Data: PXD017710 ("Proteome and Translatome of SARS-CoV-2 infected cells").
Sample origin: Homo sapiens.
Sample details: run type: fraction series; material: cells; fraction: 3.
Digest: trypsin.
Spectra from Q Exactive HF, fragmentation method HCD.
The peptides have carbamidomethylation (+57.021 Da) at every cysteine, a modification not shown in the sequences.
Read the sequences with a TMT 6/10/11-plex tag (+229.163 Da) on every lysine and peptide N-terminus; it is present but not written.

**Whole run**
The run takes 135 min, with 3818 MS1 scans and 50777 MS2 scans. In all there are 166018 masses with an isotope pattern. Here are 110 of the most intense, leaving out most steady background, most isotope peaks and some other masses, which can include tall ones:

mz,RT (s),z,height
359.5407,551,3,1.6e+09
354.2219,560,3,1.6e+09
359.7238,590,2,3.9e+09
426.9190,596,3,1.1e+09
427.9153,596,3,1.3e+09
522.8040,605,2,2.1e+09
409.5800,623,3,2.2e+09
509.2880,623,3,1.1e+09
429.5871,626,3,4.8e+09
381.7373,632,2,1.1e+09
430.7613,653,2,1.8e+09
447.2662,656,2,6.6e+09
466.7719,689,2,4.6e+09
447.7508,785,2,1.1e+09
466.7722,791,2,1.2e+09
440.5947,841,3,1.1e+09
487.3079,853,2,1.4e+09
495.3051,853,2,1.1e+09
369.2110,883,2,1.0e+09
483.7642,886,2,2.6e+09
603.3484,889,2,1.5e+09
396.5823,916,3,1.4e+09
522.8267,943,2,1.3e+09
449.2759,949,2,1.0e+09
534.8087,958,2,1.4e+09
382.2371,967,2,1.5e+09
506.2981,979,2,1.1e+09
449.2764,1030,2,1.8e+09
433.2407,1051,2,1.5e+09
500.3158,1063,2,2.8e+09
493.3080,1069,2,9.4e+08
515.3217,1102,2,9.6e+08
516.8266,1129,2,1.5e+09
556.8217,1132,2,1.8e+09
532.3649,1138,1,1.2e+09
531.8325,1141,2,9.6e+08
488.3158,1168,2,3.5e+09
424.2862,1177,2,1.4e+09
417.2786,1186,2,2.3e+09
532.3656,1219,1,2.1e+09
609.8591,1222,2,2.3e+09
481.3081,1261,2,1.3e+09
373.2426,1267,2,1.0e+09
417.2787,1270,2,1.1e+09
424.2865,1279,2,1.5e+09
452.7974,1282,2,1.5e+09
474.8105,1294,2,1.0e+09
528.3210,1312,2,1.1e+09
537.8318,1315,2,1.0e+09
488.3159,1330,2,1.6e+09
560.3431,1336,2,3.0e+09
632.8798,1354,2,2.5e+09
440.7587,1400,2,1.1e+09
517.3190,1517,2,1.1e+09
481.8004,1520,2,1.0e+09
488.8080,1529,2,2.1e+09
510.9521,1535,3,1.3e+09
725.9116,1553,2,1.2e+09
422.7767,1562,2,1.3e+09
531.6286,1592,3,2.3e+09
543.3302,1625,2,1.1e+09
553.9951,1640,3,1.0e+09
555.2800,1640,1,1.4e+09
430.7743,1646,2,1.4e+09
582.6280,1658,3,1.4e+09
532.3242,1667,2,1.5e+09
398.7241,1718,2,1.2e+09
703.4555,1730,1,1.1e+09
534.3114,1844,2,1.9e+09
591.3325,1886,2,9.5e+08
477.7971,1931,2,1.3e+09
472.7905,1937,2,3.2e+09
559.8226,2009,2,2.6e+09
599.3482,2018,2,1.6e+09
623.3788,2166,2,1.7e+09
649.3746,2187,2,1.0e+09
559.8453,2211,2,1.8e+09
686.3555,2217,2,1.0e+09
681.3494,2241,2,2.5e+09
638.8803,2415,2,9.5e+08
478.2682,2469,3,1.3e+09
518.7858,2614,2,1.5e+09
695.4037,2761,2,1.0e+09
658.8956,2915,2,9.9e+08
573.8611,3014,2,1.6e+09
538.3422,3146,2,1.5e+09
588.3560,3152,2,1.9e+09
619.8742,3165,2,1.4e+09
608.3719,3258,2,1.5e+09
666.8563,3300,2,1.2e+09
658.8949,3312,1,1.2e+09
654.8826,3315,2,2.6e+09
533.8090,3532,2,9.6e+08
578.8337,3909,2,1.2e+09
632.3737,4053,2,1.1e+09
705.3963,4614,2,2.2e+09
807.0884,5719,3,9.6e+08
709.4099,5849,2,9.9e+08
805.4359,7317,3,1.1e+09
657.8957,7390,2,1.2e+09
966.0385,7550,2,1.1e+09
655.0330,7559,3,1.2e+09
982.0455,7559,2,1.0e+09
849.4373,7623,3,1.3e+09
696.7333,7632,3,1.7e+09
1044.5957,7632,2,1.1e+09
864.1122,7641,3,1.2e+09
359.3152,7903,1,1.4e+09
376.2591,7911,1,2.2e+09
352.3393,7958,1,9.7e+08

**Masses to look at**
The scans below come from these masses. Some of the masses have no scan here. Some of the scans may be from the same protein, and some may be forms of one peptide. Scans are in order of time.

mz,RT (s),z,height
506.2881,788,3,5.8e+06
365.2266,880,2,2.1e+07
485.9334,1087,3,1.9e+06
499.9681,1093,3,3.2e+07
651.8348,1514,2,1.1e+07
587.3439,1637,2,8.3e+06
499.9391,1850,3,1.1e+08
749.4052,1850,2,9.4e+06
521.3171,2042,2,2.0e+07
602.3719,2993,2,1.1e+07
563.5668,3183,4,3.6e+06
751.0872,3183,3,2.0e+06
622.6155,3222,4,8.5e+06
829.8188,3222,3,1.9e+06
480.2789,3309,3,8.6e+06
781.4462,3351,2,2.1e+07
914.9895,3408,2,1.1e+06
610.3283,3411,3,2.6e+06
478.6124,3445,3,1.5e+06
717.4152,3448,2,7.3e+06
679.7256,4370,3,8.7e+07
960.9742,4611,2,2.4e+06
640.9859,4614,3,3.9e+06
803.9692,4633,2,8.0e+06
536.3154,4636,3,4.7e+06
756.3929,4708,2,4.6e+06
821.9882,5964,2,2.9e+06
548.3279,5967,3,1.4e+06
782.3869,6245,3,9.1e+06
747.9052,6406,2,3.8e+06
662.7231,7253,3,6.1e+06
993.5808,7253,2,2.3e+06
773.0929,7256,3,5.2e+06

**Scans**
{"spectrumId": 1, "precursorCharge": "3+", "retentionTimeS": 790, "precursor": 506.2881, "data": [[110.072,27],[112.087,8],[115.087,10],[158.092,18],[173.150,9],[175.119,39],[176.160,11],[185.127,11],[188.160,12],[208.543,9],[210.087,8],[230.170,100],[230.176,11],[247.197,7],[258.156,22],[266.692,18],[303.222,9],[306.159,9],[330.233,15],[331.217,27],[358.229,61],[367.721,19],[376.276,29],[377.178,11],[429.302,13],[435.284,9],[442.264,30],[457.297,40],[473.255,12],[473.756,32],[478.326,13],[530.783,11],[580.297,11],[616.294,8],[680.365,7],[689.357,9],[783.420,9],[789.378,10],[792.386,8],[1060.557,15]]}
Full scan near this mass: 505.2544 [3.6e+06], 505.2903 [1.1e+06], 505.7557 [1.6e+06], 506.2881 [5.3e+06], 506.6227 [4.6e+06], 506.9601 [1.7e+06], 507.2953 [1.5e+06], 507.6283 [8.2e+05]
Peptide candidates:
1) QVPNDSDRK (confidence 99%)
From: LYR motif-containing protein 2 (LYRM2, Q9NU23)
Ions assigned: immonium R-17 = 112.087; intact tag = 230.170; y2^2+ = 266.692; a1 = 330.233; b1 = 358.229; y4^2+ = 367.721; y1 = 376.276; a2 = 429.302; b2 = 457.297; y6-18^2+ = 473.255; y7^2+ = 530.783; b5 = 783.420; y7 = 1060.557

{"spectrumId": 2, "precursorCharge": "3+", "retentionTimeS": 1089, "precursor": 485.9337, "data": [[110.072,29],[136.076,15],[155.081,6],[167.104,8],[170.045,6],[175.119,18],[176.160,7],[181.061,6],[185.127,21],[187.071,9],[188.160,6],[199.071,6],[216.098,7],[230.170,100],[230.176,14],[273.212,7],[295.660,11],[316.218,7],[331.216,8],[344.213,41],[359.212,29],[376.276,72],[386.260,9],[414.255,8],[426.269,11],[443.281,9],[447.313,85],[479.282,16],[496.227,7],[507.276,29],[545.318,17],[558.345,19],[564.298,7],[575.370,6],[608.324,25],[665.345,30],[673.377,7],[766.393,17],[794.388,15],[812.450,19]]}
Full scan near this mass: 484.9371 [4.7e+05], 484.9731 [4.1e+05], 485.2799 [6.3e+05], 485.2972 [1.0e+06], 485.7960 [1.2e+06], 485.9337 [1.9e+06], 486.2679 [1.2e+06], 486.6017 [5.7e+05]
Peptide candidates:
1) NYTGESQAK (confidence 99%)
From: Coiled-coil domain-containing protein 117 (CCDC117, Q8IWD4)
Ions assigned: immonium Y = 136.076; int GE = 187.071; int SQ = 216.098; intact tag = 230.170; a1 = 316.218; b1 = 344.213; y1 = 376.276; y2 = 447.313; a2 = 479.282; b2 = 507.276; y3-17 = 558.345; y3 = 575.370; b3 = 608.324; b4 = 665.345; a5 = 766.393; b5 = 794.388

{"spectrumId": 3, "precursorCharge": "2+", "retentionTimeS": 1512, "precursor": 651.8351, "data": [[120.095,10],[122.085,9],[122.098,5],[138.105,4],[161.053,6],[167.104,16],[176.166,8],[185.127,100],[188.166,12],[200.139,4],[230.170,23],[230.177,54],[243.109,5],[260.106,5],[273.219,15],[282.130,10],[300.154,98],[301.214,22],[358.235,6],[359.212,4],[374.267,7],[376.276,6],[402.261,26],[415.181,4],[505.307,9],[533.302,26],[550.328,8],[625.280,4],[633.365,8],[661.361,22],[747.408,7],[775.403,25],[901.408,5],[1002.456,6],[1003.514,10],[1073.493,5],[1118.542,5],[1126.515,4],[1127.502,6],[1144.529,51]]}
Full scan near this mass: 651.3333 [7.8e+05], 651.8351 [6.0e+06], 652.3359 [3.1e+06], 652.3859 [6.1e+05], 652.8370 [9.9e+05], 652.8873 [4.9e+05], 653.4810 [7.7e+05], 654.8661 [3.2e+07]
Peptide candidates: no peptide assigned

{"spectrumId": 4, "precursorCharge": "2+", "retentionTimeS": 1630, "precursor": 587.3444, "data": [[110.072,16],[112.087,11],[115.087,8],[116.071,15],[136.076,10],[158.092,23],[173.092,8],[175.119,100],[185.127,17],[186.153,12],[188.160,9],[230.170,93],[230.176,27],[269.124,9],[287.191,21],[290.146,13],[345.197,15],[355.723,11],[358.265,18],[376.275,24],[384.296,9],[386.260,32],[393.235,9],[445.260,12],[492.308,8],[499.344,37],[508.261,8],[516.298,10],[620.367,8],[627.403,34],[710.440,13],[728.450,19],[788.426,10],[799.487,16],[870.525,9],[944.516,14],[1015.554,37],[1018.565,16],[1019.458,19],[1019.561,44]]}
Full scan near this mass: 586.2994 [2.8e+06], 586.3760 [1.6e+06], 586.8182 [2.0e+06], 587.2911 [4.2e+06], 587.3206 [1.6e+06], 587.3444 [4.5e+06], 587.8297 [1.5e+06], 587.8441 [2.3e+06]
Peptide candidates:
1) GVLQTAAER (confidence 99%)
From: Gem-associated protein 5 (GEMIN5, Q8TEQ6)
Ions assigned: immonium R-17 = 112.087; y1-17 = 158.092; int TA = 173.092; y1 = 175.119; intact tag = 230.170; b1 = 287.191; a2 = 358.265; b2 = 386.260; b3 = 499.344; b4 = 627.403; b5-18 = 710.440; b5 = 728.450; y7 = 788.426; b6 = 799.487; b7 = 870.525

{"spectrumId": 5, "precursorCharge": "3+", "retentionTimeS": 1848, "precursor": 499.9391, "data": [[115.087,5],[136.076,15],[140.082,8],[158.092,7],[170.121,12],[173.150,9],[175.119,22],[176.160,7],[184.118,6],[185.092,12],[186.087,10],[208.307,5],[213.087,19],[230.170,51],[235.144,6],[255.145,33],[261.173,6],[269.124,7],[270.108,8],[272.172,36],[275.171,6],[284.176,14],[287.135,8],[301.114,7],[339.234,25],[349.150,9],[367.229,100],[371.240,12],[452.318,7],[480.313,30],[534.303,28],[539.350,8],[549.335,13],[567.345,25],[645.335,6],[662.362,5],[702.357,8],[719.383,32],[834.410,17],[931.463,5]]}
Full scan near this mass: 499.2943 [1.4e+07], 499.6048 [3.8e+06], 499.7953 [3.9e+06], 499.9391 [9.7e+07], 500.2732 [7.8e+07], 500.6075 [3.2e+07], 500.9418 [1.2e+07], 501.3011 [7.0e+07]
Peptide candidates:
1) HLSPDGQYVPR (confidence 99%)
From: Anterior gradient protein 2 homolog (AGR2, O95994)
Ions assigned: immonium Y = 136.076; y1-17 = 158.092; y1 = 175.119; b1^2+ = 184.118; int SP = 185.092; int GQ = 186.087; int PD = 213.087; intact tag = 230.170; y2-17 = 255.145; int PDG = 270.108; y2 = 272.172; b3-18^2+ = 275.171; b3^2+ = 284.176; int DGQ = 301.114; a1 = 339.234; int GQY = 349.150; b1 = 367.229; y3 = 371.240; a2 = 452.318; b2 = 480.313; y4 = 534.303; a3 = 539.350; b3-18 = 549.335; b3 = 567.345; y5-17 = 645.335; y5 = 662.362; y6-17 = 702.357; y6 = 719.383; y7 = 834.410; y8 = 931.463

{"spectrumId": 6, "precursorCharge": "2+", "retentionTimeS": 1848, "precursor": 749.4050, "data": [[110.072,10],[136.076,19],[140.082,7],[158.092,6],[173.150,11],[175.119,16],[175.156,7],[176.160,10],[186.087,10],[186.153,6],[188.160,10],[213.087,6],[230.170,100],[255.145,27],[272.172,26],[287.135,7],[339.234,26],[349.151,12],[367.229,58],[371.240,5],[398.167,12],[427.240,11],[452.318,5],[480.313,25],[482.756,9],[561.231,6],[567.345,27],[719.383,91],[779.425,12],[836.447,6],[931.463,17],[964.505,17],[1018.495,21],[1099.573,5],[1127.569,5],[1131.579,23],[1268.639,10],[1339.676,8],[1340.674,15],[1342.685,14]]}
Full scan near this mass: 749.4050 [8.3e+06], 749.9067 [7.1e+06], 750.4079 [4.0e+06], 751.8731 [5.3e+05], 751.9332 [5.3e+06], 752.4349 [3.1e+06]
The same neutral mass as scan 5, at another charge and at about the same time. Recurring here: scan 5's b1, b2, b3, y1, y2, y3, y6 and y8.
Peptide candidates:
1) HLSPDGQYVPR (confidence 99%)
From: Anterior gradient protein 2 homolog (AGR2, O95994)
Ions assigned: immonium H = 110.072; immonium Y = 136.076; y1-17 = 158.092; y1 = 175.119; int GQ = 186.087; int PD = 213.087; intact tag = 230.170; y2-17 = 255.145; y2 = 272.172; a1 = 339.234; int GQY = 349.151; b1 = 367.229; y3 = 371.240; int PDGQ = 398.167; a2 = 452.318; b2 = 480.313; b7^2+ = 482.756; int PDGQY = 561.231; b3 = 567.345; y6 = 719.383; b5 = 779.425; b6 = 836.447; y8 = 931.463; b7 = 964.505; y9 = 1018.495; a8 = 1099.573; b8 = 1127.569; y10 = 1131.579

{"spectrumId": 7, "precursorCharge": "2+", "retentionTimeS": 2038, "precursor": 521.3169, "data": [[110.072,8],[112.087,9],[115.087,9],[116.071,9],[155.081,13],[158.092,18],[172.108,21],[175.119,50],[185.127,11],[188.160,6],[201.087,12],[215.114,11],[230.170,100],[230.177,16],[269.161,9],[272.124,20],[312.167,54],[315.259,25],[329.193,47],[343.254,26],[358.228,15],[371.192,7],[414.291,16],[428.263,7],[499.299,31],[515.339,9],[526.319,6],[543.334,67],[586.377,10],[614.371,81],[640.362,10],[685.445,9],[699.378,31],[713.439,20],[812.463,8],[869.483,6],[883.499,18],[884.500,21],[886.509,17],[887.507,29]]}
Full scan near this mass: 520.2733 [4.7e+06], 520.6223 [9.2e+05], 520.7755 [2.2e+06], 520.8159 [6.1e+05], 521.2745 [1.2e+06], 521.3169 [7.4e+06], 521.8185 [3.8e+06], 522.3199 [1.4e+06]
Peptide candidates:
1) IAEAVPGR (confidence 99%)
From: DnaJ homolog subfamily C member 2 (DNAJC2, Q99543)
Ions assigned: immonium R-17 = 112.087; int PG = 155.081; y1-17 = 158.092; y1 = 175.119; int AE = 201.087; y2-17 = 215.114; intact tag = 230.170; int AEA = 272.124; y3-17 = 312.167; a1 = 315.259; y3 = 329.193; b1 = 343.254; int AEAV = 371.192; b2 = 414.291; y4 = 428.263; y5 = 499.299; a3 = 515.339; b3 = 543.334; a4 = 586.377; b4 = 614.371; a5 = 685.445; y7 = 699.378; b5 = 713.439

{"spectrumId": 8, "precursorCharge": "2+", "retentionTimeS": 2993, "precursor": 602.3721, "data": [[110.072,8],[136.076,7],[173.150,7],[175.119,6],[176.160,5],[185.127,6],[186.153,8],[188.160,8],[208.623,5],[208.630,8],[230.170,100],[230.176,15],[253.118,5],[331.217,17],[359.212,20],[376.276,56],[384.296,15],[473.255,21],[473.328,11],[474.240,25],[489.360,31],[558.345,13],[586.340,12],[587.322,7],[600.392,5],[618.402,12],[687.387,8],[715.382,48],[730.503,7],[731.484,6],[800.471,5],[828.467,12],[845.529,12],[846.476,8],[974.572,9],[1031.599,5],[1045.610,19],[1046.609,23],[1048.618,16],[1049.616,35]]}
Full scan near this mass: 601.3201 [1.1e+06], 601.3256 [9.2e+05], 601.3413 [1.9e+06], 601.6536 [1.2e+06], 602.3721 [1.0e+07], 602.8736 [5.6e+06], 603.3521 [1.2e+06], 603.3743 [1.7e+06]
Peptide candidates:
1) EDVAALK (confidence 75%)
From: Ras and EF-hand domain-containing protein (RASEF, Q8IZ41), if the peptide is right
Ions assigned: intact tag = 230.170; a1 = 331.217; b1 = 359.212; y1 = 376.276; b2 = 474.240; y2 = 489.360; a5 = 687.387; b5 = 715.382; y5 = 730.503; a6 = 800.471; b6 = 828.467; y6 = 845.529

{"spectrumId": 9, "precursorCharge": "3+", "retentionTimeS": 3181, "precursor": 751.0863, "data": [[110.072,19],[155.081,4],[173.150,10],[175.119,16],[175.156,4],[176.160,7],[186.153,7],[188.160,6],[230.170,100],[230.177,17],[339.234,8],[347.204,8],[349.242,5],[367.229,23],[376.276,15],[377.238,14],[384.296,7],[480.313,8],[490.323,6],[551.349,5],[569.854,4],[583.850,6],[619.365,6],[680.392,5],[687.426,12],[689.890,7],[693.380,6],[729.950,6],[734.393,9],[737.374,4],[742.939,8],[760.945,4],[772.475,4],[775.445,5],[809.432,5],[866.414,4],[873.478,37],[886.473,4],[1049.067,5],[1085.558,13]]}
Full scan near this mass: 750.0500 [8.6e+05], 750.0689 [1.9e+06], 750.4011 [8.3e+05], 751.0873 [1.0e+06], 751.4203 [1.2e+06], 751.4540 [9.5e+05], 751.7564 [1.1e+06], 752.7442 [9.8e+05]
Peptide candidates:
1) HLAEEKPDGLINEATR (confidence 99%)
From: Zinc-regulated GTPase metalloprotein activator 1B (ZNG1B, Q8IUF1)
Ions assigned: immonium H = 110.072; y1 = 175.119; intact tag = 230.170; a1 = 339.234; y3 = 347.204; b1 = 367.229; b2 = 480.313; b3 = 551.349; b6^2+ = 583.850; b4 = 680.392; b8^2+ = 689.890; b5 = 809.432; y8 = 873.478; y14^2+ = 886.473; y10 = 1085.558

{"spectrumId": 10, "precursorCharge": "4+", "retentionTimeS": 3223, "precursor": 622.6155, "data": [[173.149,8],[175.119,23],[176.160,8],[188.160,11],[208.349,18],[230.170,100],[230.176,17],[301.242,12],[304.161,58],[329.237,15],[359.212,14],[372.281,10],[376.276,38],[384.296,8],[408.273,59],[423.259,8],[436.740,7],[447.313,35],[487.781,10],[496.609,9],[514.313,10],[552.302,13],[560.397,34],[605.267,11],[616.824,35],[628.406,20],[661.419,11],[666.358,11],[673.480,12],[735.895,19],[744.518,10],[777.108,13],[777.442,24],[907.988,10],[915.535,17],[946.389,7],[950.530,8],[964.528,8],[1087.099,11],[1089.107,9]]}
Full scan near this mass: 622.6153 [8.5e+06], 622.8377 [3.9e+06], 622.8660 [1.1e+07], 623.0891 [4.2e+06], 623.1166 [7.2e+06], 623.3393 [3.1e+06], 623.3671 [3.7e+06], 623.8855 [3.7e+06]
Peptide candidates:
1) EKEEEEVRQQALLAK (confidence 99%)
From: DnaJ homolog subfamily C member 2 (DNAJC2, Q99543)
Ions assigned: intact tag = 230.170; b1 = 359.212; y1 = 376.276; b3^2+ = 423.259; y2 = 447.313; b4^2+ = 487.781; b8^3+ = 496.609; b5^2+ = 552.302; y3 = 560.397; b6^2+ = 616.824; y9^2+ = 628.406; b7^2+ = 666.358; y4 = 673.480; b8-17^2+ = 735.895; y5 = 744.518; b11^2+ = 907.988; b12^2+ = 964.528

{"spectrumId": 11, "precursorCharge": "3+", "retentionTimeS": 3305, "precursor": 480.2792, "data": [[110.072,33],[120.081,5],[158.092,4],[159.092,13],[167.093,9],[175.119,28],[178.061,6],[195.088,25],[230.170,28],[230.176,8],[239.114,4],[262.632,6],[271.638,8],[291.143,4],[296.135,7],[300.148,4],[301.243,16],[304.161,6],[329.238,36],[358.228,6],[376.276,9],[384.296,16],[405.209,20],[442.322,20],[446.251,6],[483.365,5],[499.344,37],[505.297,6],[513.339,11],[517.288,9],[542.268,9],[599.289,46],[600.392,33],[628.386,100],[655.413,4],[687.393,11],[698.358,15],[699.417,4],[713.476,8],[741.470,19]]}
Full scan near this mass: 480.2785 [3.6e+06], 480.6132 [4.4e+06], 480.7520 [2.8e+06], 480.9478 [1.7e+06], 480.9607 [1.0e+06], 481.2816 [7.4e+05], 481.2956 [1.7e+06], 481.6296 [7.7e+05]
Peptide candidates:
1) VIGELVGHTER (confidence 99%)
From: Gem-associated protein 5 (GEMIN5, Q8TEQ6)
Ions assigned: immonium H = 110.072; y1-17 = 158.092; int GH-28 = 167.093; y1 = 175.119; int GH = 195.088; intact tag = 230.170; int HT = 239.114; y4-18^2+ = 262.632; y4^2+ = 271.638; y5-18^2+ = 291.143; int GHT = 296.135; y5^2+ = 300.148; a1 = 301.243; y2 = 304.161; b1 = 329.238; y3 = 405.209; b2 = 442.322; b3 = 499.344; y4 = 542.268; y5 = 599.289; a4 = 600.392; b4 = 628.386; y6 = 698.358; a5 = 713.476; b5 = 741.470

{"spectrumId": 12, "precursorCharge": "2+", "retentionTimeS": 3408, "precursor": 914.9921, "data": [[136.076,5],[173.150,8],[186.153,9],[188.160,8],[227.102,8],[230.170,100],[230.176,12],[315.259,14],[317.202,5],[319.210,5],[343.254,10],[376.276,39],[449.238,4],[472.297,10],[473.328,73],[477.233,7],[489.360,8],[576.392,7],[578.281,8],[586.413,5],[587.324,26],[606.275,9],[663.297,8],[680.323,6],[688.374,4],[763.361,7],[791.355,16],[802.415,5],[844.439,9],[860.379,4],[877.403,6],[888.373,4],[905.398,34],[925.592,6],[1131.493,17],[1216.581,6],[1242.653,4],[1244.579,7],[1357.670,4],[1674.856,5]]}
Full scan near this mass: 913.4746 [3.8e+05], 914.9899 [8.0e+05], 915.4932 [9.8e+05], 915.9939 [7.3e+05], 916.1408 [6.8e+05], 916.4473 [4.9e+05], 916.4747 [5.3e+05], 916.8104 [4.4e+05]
Peptide candidates:
1) IEDTGGSGGSYSIK (confidence 99%)
From: Beclin-1 (BECN1, Q14457)
Ions assigned: immonium Y = 136.076; intact tag = 230.170; a1 = 315.259; b1 = 343.254; y1 = 376.276; b2 = 472.297; y2 = 489.360; y3 = 576.392; b3 = 587.324; b4 = 688.374; b6 = 802.415; y11 = 1242.653; y12 = 1357.670

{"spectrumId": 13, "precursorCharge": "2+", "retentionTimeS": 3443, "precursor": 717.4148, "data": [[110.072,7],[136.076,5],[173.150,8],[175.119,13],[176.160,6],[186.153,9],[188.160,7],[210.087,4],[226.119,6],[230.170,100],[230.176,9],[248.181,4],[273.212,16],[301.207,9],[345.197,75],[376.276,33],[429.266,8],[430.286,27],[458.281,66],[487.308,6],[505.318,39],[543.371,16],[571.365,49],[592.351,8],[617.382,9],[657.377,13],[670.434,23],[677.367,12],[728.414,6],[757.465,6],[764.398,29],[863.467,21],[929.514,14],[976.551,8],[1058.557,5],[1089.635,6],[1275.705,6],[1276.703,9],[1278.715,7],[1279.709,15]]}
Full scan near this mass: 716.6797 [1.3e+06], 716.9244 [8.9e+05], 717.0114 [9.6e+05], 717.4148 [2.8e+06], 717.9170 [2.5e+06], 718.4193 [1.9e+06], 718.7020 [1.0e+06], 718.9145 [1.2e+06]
Peptide candidates:
1) DLIVSGDEK (confidence 99%)
From: Gem-associated protein 5 (GEMIN5, Q8TEQ6)
Ions assigned: intact tag = 230.170; b1 = 345.197; y1 = 376.276; a2 = 430.286; b2 = 458.281; y2-18 = 487.308; y2 = 505.318; a3 = 543.371; b3 = 571.365; b4 = 670.434; y4 = 677.367; b5 = 757.465; y5 = 764.398; y6 = 863.467; b7 = 929.514; y7 = 976.551; b8 = 1058.557; y8 = 1089.635

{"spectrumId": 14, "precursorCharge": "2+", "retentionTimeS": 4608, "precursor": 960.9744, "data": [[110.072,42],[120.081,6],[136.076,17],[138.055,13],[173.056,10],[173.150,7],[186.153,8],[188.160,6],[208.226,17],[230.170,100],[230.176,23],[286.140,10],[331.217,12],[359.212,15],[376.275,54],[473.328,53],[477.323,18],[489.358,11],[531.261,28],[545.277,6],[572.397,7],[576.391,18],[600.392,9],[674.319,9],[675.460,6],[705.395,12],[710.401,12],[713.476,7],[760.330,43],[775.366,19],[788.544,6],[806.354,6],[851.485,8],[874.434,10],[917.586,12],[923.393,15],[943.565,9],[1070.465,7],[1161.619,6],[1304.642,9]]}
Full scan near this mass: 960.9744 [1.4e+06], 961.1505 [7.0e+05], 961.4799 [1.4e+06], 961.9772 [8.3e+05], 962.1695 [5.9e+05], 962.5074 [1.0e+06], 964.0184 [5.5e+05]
Peptide candidates:
1) EGDNDYFTCITK (confidence 99%)
From: DnaJ homolog subfamily C member 2 (DNAJC2, Q99543)
Ions assigned: immonium F = 120.081; immonium Y = 136.076; intact tag = 230.170; a1 = 331.217; b1 = 359.212; y1 = 376.275; y2 = 477.323; b3 = 531.261; y3-18 = 572.397; b5 = 760.330; y5 = 851.485; b6 = 923.393; b7 = 1070.465; y7 = 1161.619

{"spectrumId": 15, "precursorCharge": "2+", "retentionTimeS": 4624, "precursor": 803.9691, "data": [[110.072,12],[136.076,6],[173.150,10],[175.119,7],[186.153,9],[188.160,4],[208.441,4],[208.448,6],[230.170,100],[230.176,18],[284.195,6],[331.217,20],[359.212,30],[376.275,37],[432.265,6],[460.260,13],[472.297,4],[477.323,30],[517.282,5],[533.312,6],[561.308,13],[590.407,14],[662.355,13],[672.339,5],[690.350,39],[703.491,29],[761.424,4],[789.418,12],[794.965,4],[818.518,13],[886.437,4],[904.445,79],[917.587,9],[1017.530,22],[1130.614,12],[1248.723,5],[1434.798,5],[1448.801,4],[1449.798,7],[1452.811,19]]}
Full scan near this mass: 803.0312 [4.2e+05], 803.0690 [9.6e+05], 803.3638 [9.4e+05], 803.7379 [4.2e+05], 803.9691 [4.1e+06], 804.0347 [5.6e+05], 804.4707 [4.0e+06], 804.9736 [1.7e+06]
Peptide candidates:
1) ETTEVDLLTK (confidence 99%)
From: ATP-binding cassette sub-family F member 2 (ABCF2, Q9UG63)
Ions assigned: intact tag = 230.170; a1 = 331.217; b1 = 359.212; y1 = 376.275; a2 = 432.265; b2 = 460.260; y2 = 477.323; a3 = 533.312; b3 = 561.308; y3 = 590.407; a4 = 662.355; b4-18 = 672.339; b4 = 690.350; y4 = 703.491; a5 = 761.424; b5 = 789.418; prec-18^2+ = 794.965; y5 = 818.518; b6-18 = 886.437; b6 = 904.445; y6 = 917.587; b7 = 1017.530; b8 = 1130.614; y9 = 1248.723

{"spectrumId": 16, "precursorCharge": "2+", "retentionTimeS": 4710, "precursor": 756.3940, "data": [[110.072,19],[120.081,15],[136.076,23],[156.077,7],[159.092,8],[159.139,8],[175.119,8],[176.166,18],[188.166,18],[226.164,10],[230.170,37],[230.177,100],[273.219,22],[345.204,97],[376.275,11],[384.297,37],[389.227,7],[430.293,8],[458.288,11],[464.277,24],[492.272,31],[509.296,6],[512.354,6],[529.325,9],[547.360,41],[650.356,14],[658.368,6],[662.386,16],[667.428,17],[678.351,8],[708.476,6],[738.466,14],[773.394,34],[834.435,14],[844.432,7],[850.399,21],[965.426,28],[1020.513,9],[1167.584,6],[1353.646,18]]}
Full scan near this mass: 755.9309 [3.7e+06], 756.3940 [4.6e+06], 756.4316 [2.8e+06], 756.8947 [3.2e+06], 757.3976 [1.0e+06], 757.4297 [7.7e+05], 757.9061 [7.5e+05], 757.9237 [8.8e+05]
Peptide candidates: unknown

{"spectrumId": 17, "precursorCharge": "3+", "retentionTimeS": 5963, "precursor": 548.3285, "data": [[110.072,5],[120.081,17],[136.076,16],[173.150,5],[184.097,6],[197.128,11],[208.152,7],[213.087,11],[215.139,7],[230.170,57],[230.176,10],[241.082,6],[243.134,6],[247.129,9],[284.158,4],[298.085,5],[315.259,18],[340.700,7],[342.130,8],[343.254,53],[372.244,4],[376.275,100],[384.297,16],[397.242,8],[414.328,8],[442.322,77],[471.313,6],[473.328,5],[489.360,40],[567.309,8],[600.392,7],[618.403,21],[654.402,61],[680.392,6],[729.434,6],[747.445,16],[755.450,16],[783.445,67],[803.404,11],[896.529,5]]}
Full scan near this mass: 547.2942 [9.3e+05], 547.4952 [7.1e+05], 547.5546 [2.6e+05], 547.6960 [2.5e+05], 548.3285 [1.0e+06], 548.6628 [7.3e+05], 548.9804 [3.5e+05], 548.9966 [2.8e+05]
Peptide candidates:
1) IVPDEIEEIK (confidence 99%)
From: Gephyrin (GPHN, Q9NQX3)
Ions assigned: int VP = 197.128; int PD = 213.087; int EI-28 = 215.139; intact tag = 230.170; int EI = 243.134; a1 = 315.259; int PDE = 342.130; b1 = 343.254; y1 = 376.275; a2 = 414.328; b2 = 442.322; y2 = 489.360; y3-18 = 600.392; y3 = 618.403; b4 = 654.402; y4-18 = 729.434; y4 = 747.445; a5 = 755.450; b5 = 783.445; b6 = 896.529

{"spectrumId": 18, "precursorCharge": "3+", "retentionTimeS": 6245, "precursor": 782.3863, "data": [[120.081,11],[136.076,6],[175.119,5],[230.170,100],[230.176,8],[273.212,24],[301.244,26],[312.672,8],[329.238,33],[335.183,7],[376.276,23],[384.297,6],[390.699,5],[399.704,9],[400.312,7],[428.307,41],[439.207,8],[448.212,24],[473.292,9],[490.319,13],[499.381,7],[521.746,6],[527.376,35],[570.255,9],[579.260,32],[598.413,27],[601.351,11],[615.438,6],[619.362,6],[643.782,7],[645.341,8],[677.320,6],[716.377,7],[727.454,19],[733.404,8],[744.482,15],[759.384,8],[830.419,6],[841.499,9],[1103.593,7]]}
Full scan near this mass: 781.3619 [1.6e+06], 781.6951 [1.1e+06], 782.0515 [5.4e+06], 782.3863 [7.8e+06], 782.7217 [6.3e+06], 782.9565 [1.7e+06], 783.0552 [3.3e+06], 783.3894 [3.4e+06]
Peptide candidates: not identified

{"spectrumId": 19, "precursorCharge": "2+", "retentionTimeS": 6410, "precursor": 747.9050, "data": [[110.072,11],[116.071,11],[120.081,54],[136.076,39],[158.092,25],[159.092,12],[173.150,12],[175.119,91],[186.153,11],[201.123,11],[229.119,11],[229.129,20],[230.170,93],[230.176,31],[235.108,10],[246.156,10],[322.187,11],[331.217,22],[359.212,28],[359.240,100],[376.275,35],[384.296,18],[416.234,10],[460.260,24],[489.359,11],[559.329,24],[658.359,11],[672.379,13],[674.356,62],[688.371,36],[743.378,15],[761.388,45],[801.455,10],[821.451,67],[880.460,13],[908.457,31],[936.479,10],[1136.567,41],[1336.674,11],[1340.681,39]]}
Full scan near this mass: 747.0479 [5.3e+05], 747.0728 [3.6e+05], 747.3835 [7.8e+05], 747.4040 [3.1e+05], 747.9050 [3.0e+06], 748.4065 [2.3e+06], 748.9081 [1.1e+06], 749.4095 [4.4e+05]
Peptide candidates:
1) ETVDSFLDLAR (confidence 99%)
From: Neutral amino acid transporter A (SLC1A4, P43007)
Ions assigned: immonium F = 120.081; y1-17 = 158.092; y1 = 175.119; int TV = 201.123; int LD = 229.119; y2-17 = 229.129; intact tag = 230.170; int SF = 235.108; y2 = 246.156; a1 = 331.217; b1 = 359.212; y3 = 359.240; b2 = 460.260; b3 = 559.329; b4 = 674.356; b5-18 = 743.378; b5 = 761.388; y7 = 821.451; a6 = 880.460; b6 = 908.457; y8 = 936.479; b8 = 1136.567

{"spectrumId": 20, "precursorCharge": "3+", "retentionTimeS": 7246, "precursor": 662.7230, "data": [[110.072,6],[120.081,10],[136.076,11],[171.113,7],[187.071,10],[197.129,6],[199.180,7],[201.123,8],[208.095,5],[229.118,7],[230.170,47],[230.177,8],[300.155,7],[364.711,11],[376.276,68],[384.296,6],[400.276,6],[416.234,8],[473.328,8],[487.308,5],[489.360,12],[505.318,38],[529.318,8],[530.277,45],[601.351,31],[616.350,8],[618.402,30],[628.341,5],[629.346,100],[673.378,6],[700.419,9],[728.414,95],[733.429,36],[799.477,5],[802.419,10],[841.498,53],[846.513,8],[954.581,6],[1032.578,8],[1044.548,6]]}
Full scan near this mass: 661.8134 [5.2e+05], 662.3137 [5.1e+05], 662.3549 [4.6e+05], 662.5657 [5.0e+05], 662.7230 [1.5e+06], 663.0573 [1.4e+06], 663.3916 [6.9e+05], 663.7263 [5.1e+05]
Peptide candidates:
1) GENVVLLGEIDLEK (confidence 99%)
From: U6 snRNA-associated Sm-like protein LSm1 (LSM1, O15116)
Ions assigned: int LG = 171.113; int GE = 187.071; int ID-28 = 201.123; int ID = 229.118; intact tag = 230.170; int LGE = 300.155; y1 = 376.276; b2 = 416.234; y2-18 = 487.308; y2 = 505.318; b3 = 530.277; a4 = 601.351; y3 = 618.402; b4 = 629.346; a5 = 700.419; b5 = 728.414; y4 = 733.429; b6 = 841.498; y5 = 846.513; b7 = 954.581; y7 = 1032.578

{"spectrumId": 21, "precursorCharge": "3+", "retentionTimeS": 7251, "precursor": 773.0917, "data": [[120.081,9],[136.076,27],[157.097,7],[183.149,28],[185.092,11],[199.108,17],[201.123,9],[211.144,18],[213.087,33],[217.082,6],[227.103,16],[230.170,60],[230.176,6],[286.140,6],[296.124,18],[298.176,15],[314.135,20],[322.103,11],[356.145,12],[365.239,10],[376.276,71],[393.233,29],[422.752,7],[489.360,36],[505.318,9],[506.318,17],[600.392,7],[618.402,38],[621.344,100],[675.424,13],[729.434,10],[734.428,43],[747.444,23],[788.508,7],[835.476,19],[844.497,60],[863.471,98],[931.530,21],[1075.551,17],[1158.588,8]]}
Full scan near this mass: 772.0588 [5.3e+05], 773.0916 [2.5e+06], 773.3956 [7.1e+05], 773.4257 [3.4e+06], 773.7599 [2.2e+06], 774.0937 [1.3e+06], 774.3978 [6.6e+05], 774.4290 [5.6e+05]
Peptide candidates:
1) YIDLEPDTPLSPEELK (confidence 99%)
From: Pleckstrin homology domain-containing family A member 6 (PLEKHA6, Q9Y2H5)
Ions assigned: immonium Y = 136.076; int SP-28 = 157.097; int PL-28 = 183.149; int SP = 185.092; int TP = 199.108; int LS = 201.123; int PL = 211.144; int PD = 213.087; int DT = 217.082; int EP = 227.103; intact tag = 230.170; int PDT-18 = 296.124; int PLS = 298.176; int PDT = 314.135; int PEE = 356.145; a1 = 365.239; y1 = 376.276; b1 = 393.233; y5^2+ = 422.752; y2 = 489.360; b2 = 506.318; y3-18 = 600.392; y3 = 618.402; b3 = 621.344; y4-18 = 729.434; b4 = 734.428; y4 = 747.444; a5 = 835.476; y5 = 844.497; b5 = 863.471; y6 = 931.530; b7 = 1075.551; b8-18 = 1158.588

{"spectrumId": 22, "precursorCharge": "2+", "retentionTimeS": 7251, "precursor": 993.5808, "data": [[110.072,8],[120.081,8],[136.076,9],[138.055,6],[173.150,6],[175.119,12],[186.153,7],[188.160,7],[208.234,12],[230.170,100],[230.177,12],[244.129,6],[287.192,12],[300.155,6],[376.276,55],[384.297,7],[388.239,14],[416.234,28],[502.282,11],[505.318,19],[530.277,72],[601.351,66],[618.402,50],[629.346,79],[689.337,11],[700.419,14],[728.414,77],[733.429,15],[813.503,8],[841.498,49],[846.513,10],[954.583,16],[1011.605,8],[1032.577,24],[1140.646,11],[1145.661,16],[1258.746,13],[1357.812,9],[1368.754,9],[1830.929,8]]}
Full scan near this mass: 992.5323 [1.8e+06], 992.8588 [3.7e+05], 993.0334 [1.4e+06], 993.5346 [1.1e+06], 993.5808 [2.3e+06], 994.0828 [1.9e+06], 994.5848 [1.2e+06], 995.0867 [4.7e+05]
The same neutral mass as scan 20, in a different charge state and at about the same time. The peaks in common include that scan's b6, b7, y1, y2, y3, y4, y5 and y7.
Peptide candidates:
1) GENVVLLGEIDLEK (confidence 99%)
From: U6 snRNA-associated Sm-like protein LSm1 (LSM1, O15116)
Ions assigned: intact tag = 230.170; b1 = 287.192; int LGE = 300.155; y1 = 376.276; a2 = 388.239; b2 = 416.234; a3 = 502.282; y2 = 505.318; b3 = 530.277; a4 = 601.351; y3 = 618.402; b4 = 629.346; a5 = 700.419; b5 = 728.414; y4 = 733.429; a6 = 813.503; b6 = 841.498; y5 = 846.513; b7 = 954.583; b8 = 1011.605; y7 = 1032.577; b9 = 1140.646; y8 = 1145.661; y9 = 1258.746; y10 = 1357.812; b11 = 1368.754

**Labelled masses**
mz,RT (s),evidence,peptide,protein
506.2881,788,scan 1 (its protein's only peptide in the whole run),QVPNDSDRK,LYRM2 (rests on one peptide)
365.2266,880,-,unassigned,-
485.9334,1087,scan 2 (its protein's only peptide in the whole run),NYTGESQAK,CCDC117 (rests on one peptide)
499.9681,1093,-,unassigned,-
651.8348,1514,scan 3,unassigned,-
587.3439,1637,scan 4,GVLQTAAER,GEMIN5
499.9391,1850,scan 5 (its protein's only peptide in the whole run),HLSPDGQYVPR,AGR2 (rests on one peptide)
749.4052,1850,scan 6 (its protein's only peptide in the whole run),HLSPDGQYVPR,AGR2 (rests on one peptide)
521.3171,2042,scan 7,IAEAVPGR,DNAJC2
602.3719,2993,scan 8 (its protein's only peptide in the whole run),EDVAALK (uncertain),"RASEF, if the peptide is right (rests on one peptide)"
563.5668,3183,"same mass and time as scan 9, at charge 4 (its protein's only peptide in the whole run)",HLAEEKPDGLINEATR,ZNG1B (rests on one peptide)
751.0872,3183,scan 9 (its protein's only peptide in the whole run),HLAEEKPDGLINEATR,ZNG1B (rests on one peptide)
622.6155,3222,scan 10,EKEEEEVRQQALLAK,DNAJC2
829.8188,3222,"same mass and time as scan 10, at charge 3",EKEEEEVRQQALLAK,DNAJC2
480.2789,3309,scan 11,VIGELVGHTER,GEMIN5
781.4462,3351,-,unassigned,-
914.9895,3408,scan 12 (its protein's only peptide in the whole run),IEDTGGSGGSYSIK,BECN1 (rests on one peptide)
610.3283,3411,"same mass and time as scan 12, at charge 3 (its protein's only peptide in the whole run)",IEDTGGSGGSYSIK,BECN1 (rests on one peptide)
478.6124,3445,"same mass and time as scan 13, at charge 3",DLIVSGDEK,GEMIN5
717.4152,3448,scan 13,DLIVSGDEK,GEMIN5
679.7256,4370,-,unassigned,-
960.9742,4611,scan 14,EGDNDYFTCITK,DNAJC2
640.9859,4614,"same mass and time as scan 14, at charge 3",EGDNDYFTCITK,DNAJC2
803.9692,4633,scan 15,ETTEVDLLTK,ABCF2
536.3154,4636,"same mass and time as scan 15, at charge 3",ETTEVDLLTK,ABCF2
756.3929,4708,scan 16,unassigned,-
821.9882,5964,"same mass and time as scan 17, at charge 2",IVPDEIEEIK,GPHN
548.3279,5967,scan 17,IVPDEIEEIK,GPHN
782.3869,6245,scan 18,unassigned,-
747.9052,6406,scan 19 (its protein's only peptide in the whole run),ETVDSFLDLAR,SLC1A4 (rests on one peptide)
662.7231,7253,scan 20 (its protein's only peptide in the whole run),GENVVLLGEIDLEK,LSM1 (rests on one peptide)
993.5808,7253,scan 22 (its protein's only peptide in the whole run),GENVVLLGEIDLEK,LSM1 (rests on one peptide)
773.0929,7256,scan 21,YIDLEPDTPLSPEELK,PLEKHA6

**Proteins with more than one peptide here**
- Scans 4, 11 and 13: 3 peptides of Gem-associated protein 5 (GEMIN5, Q8TEQ6). These scans cover residues 56-66, 123-131 and 934-942 of its 1508 residues.
- Scans 7, 10 and 14: 3 peptides of DnaJ homolog subfamily C member 2 (DNAJC2, Q99543). These scans cover residues 132-143, 325-339 and 580-587 of its 621 residues.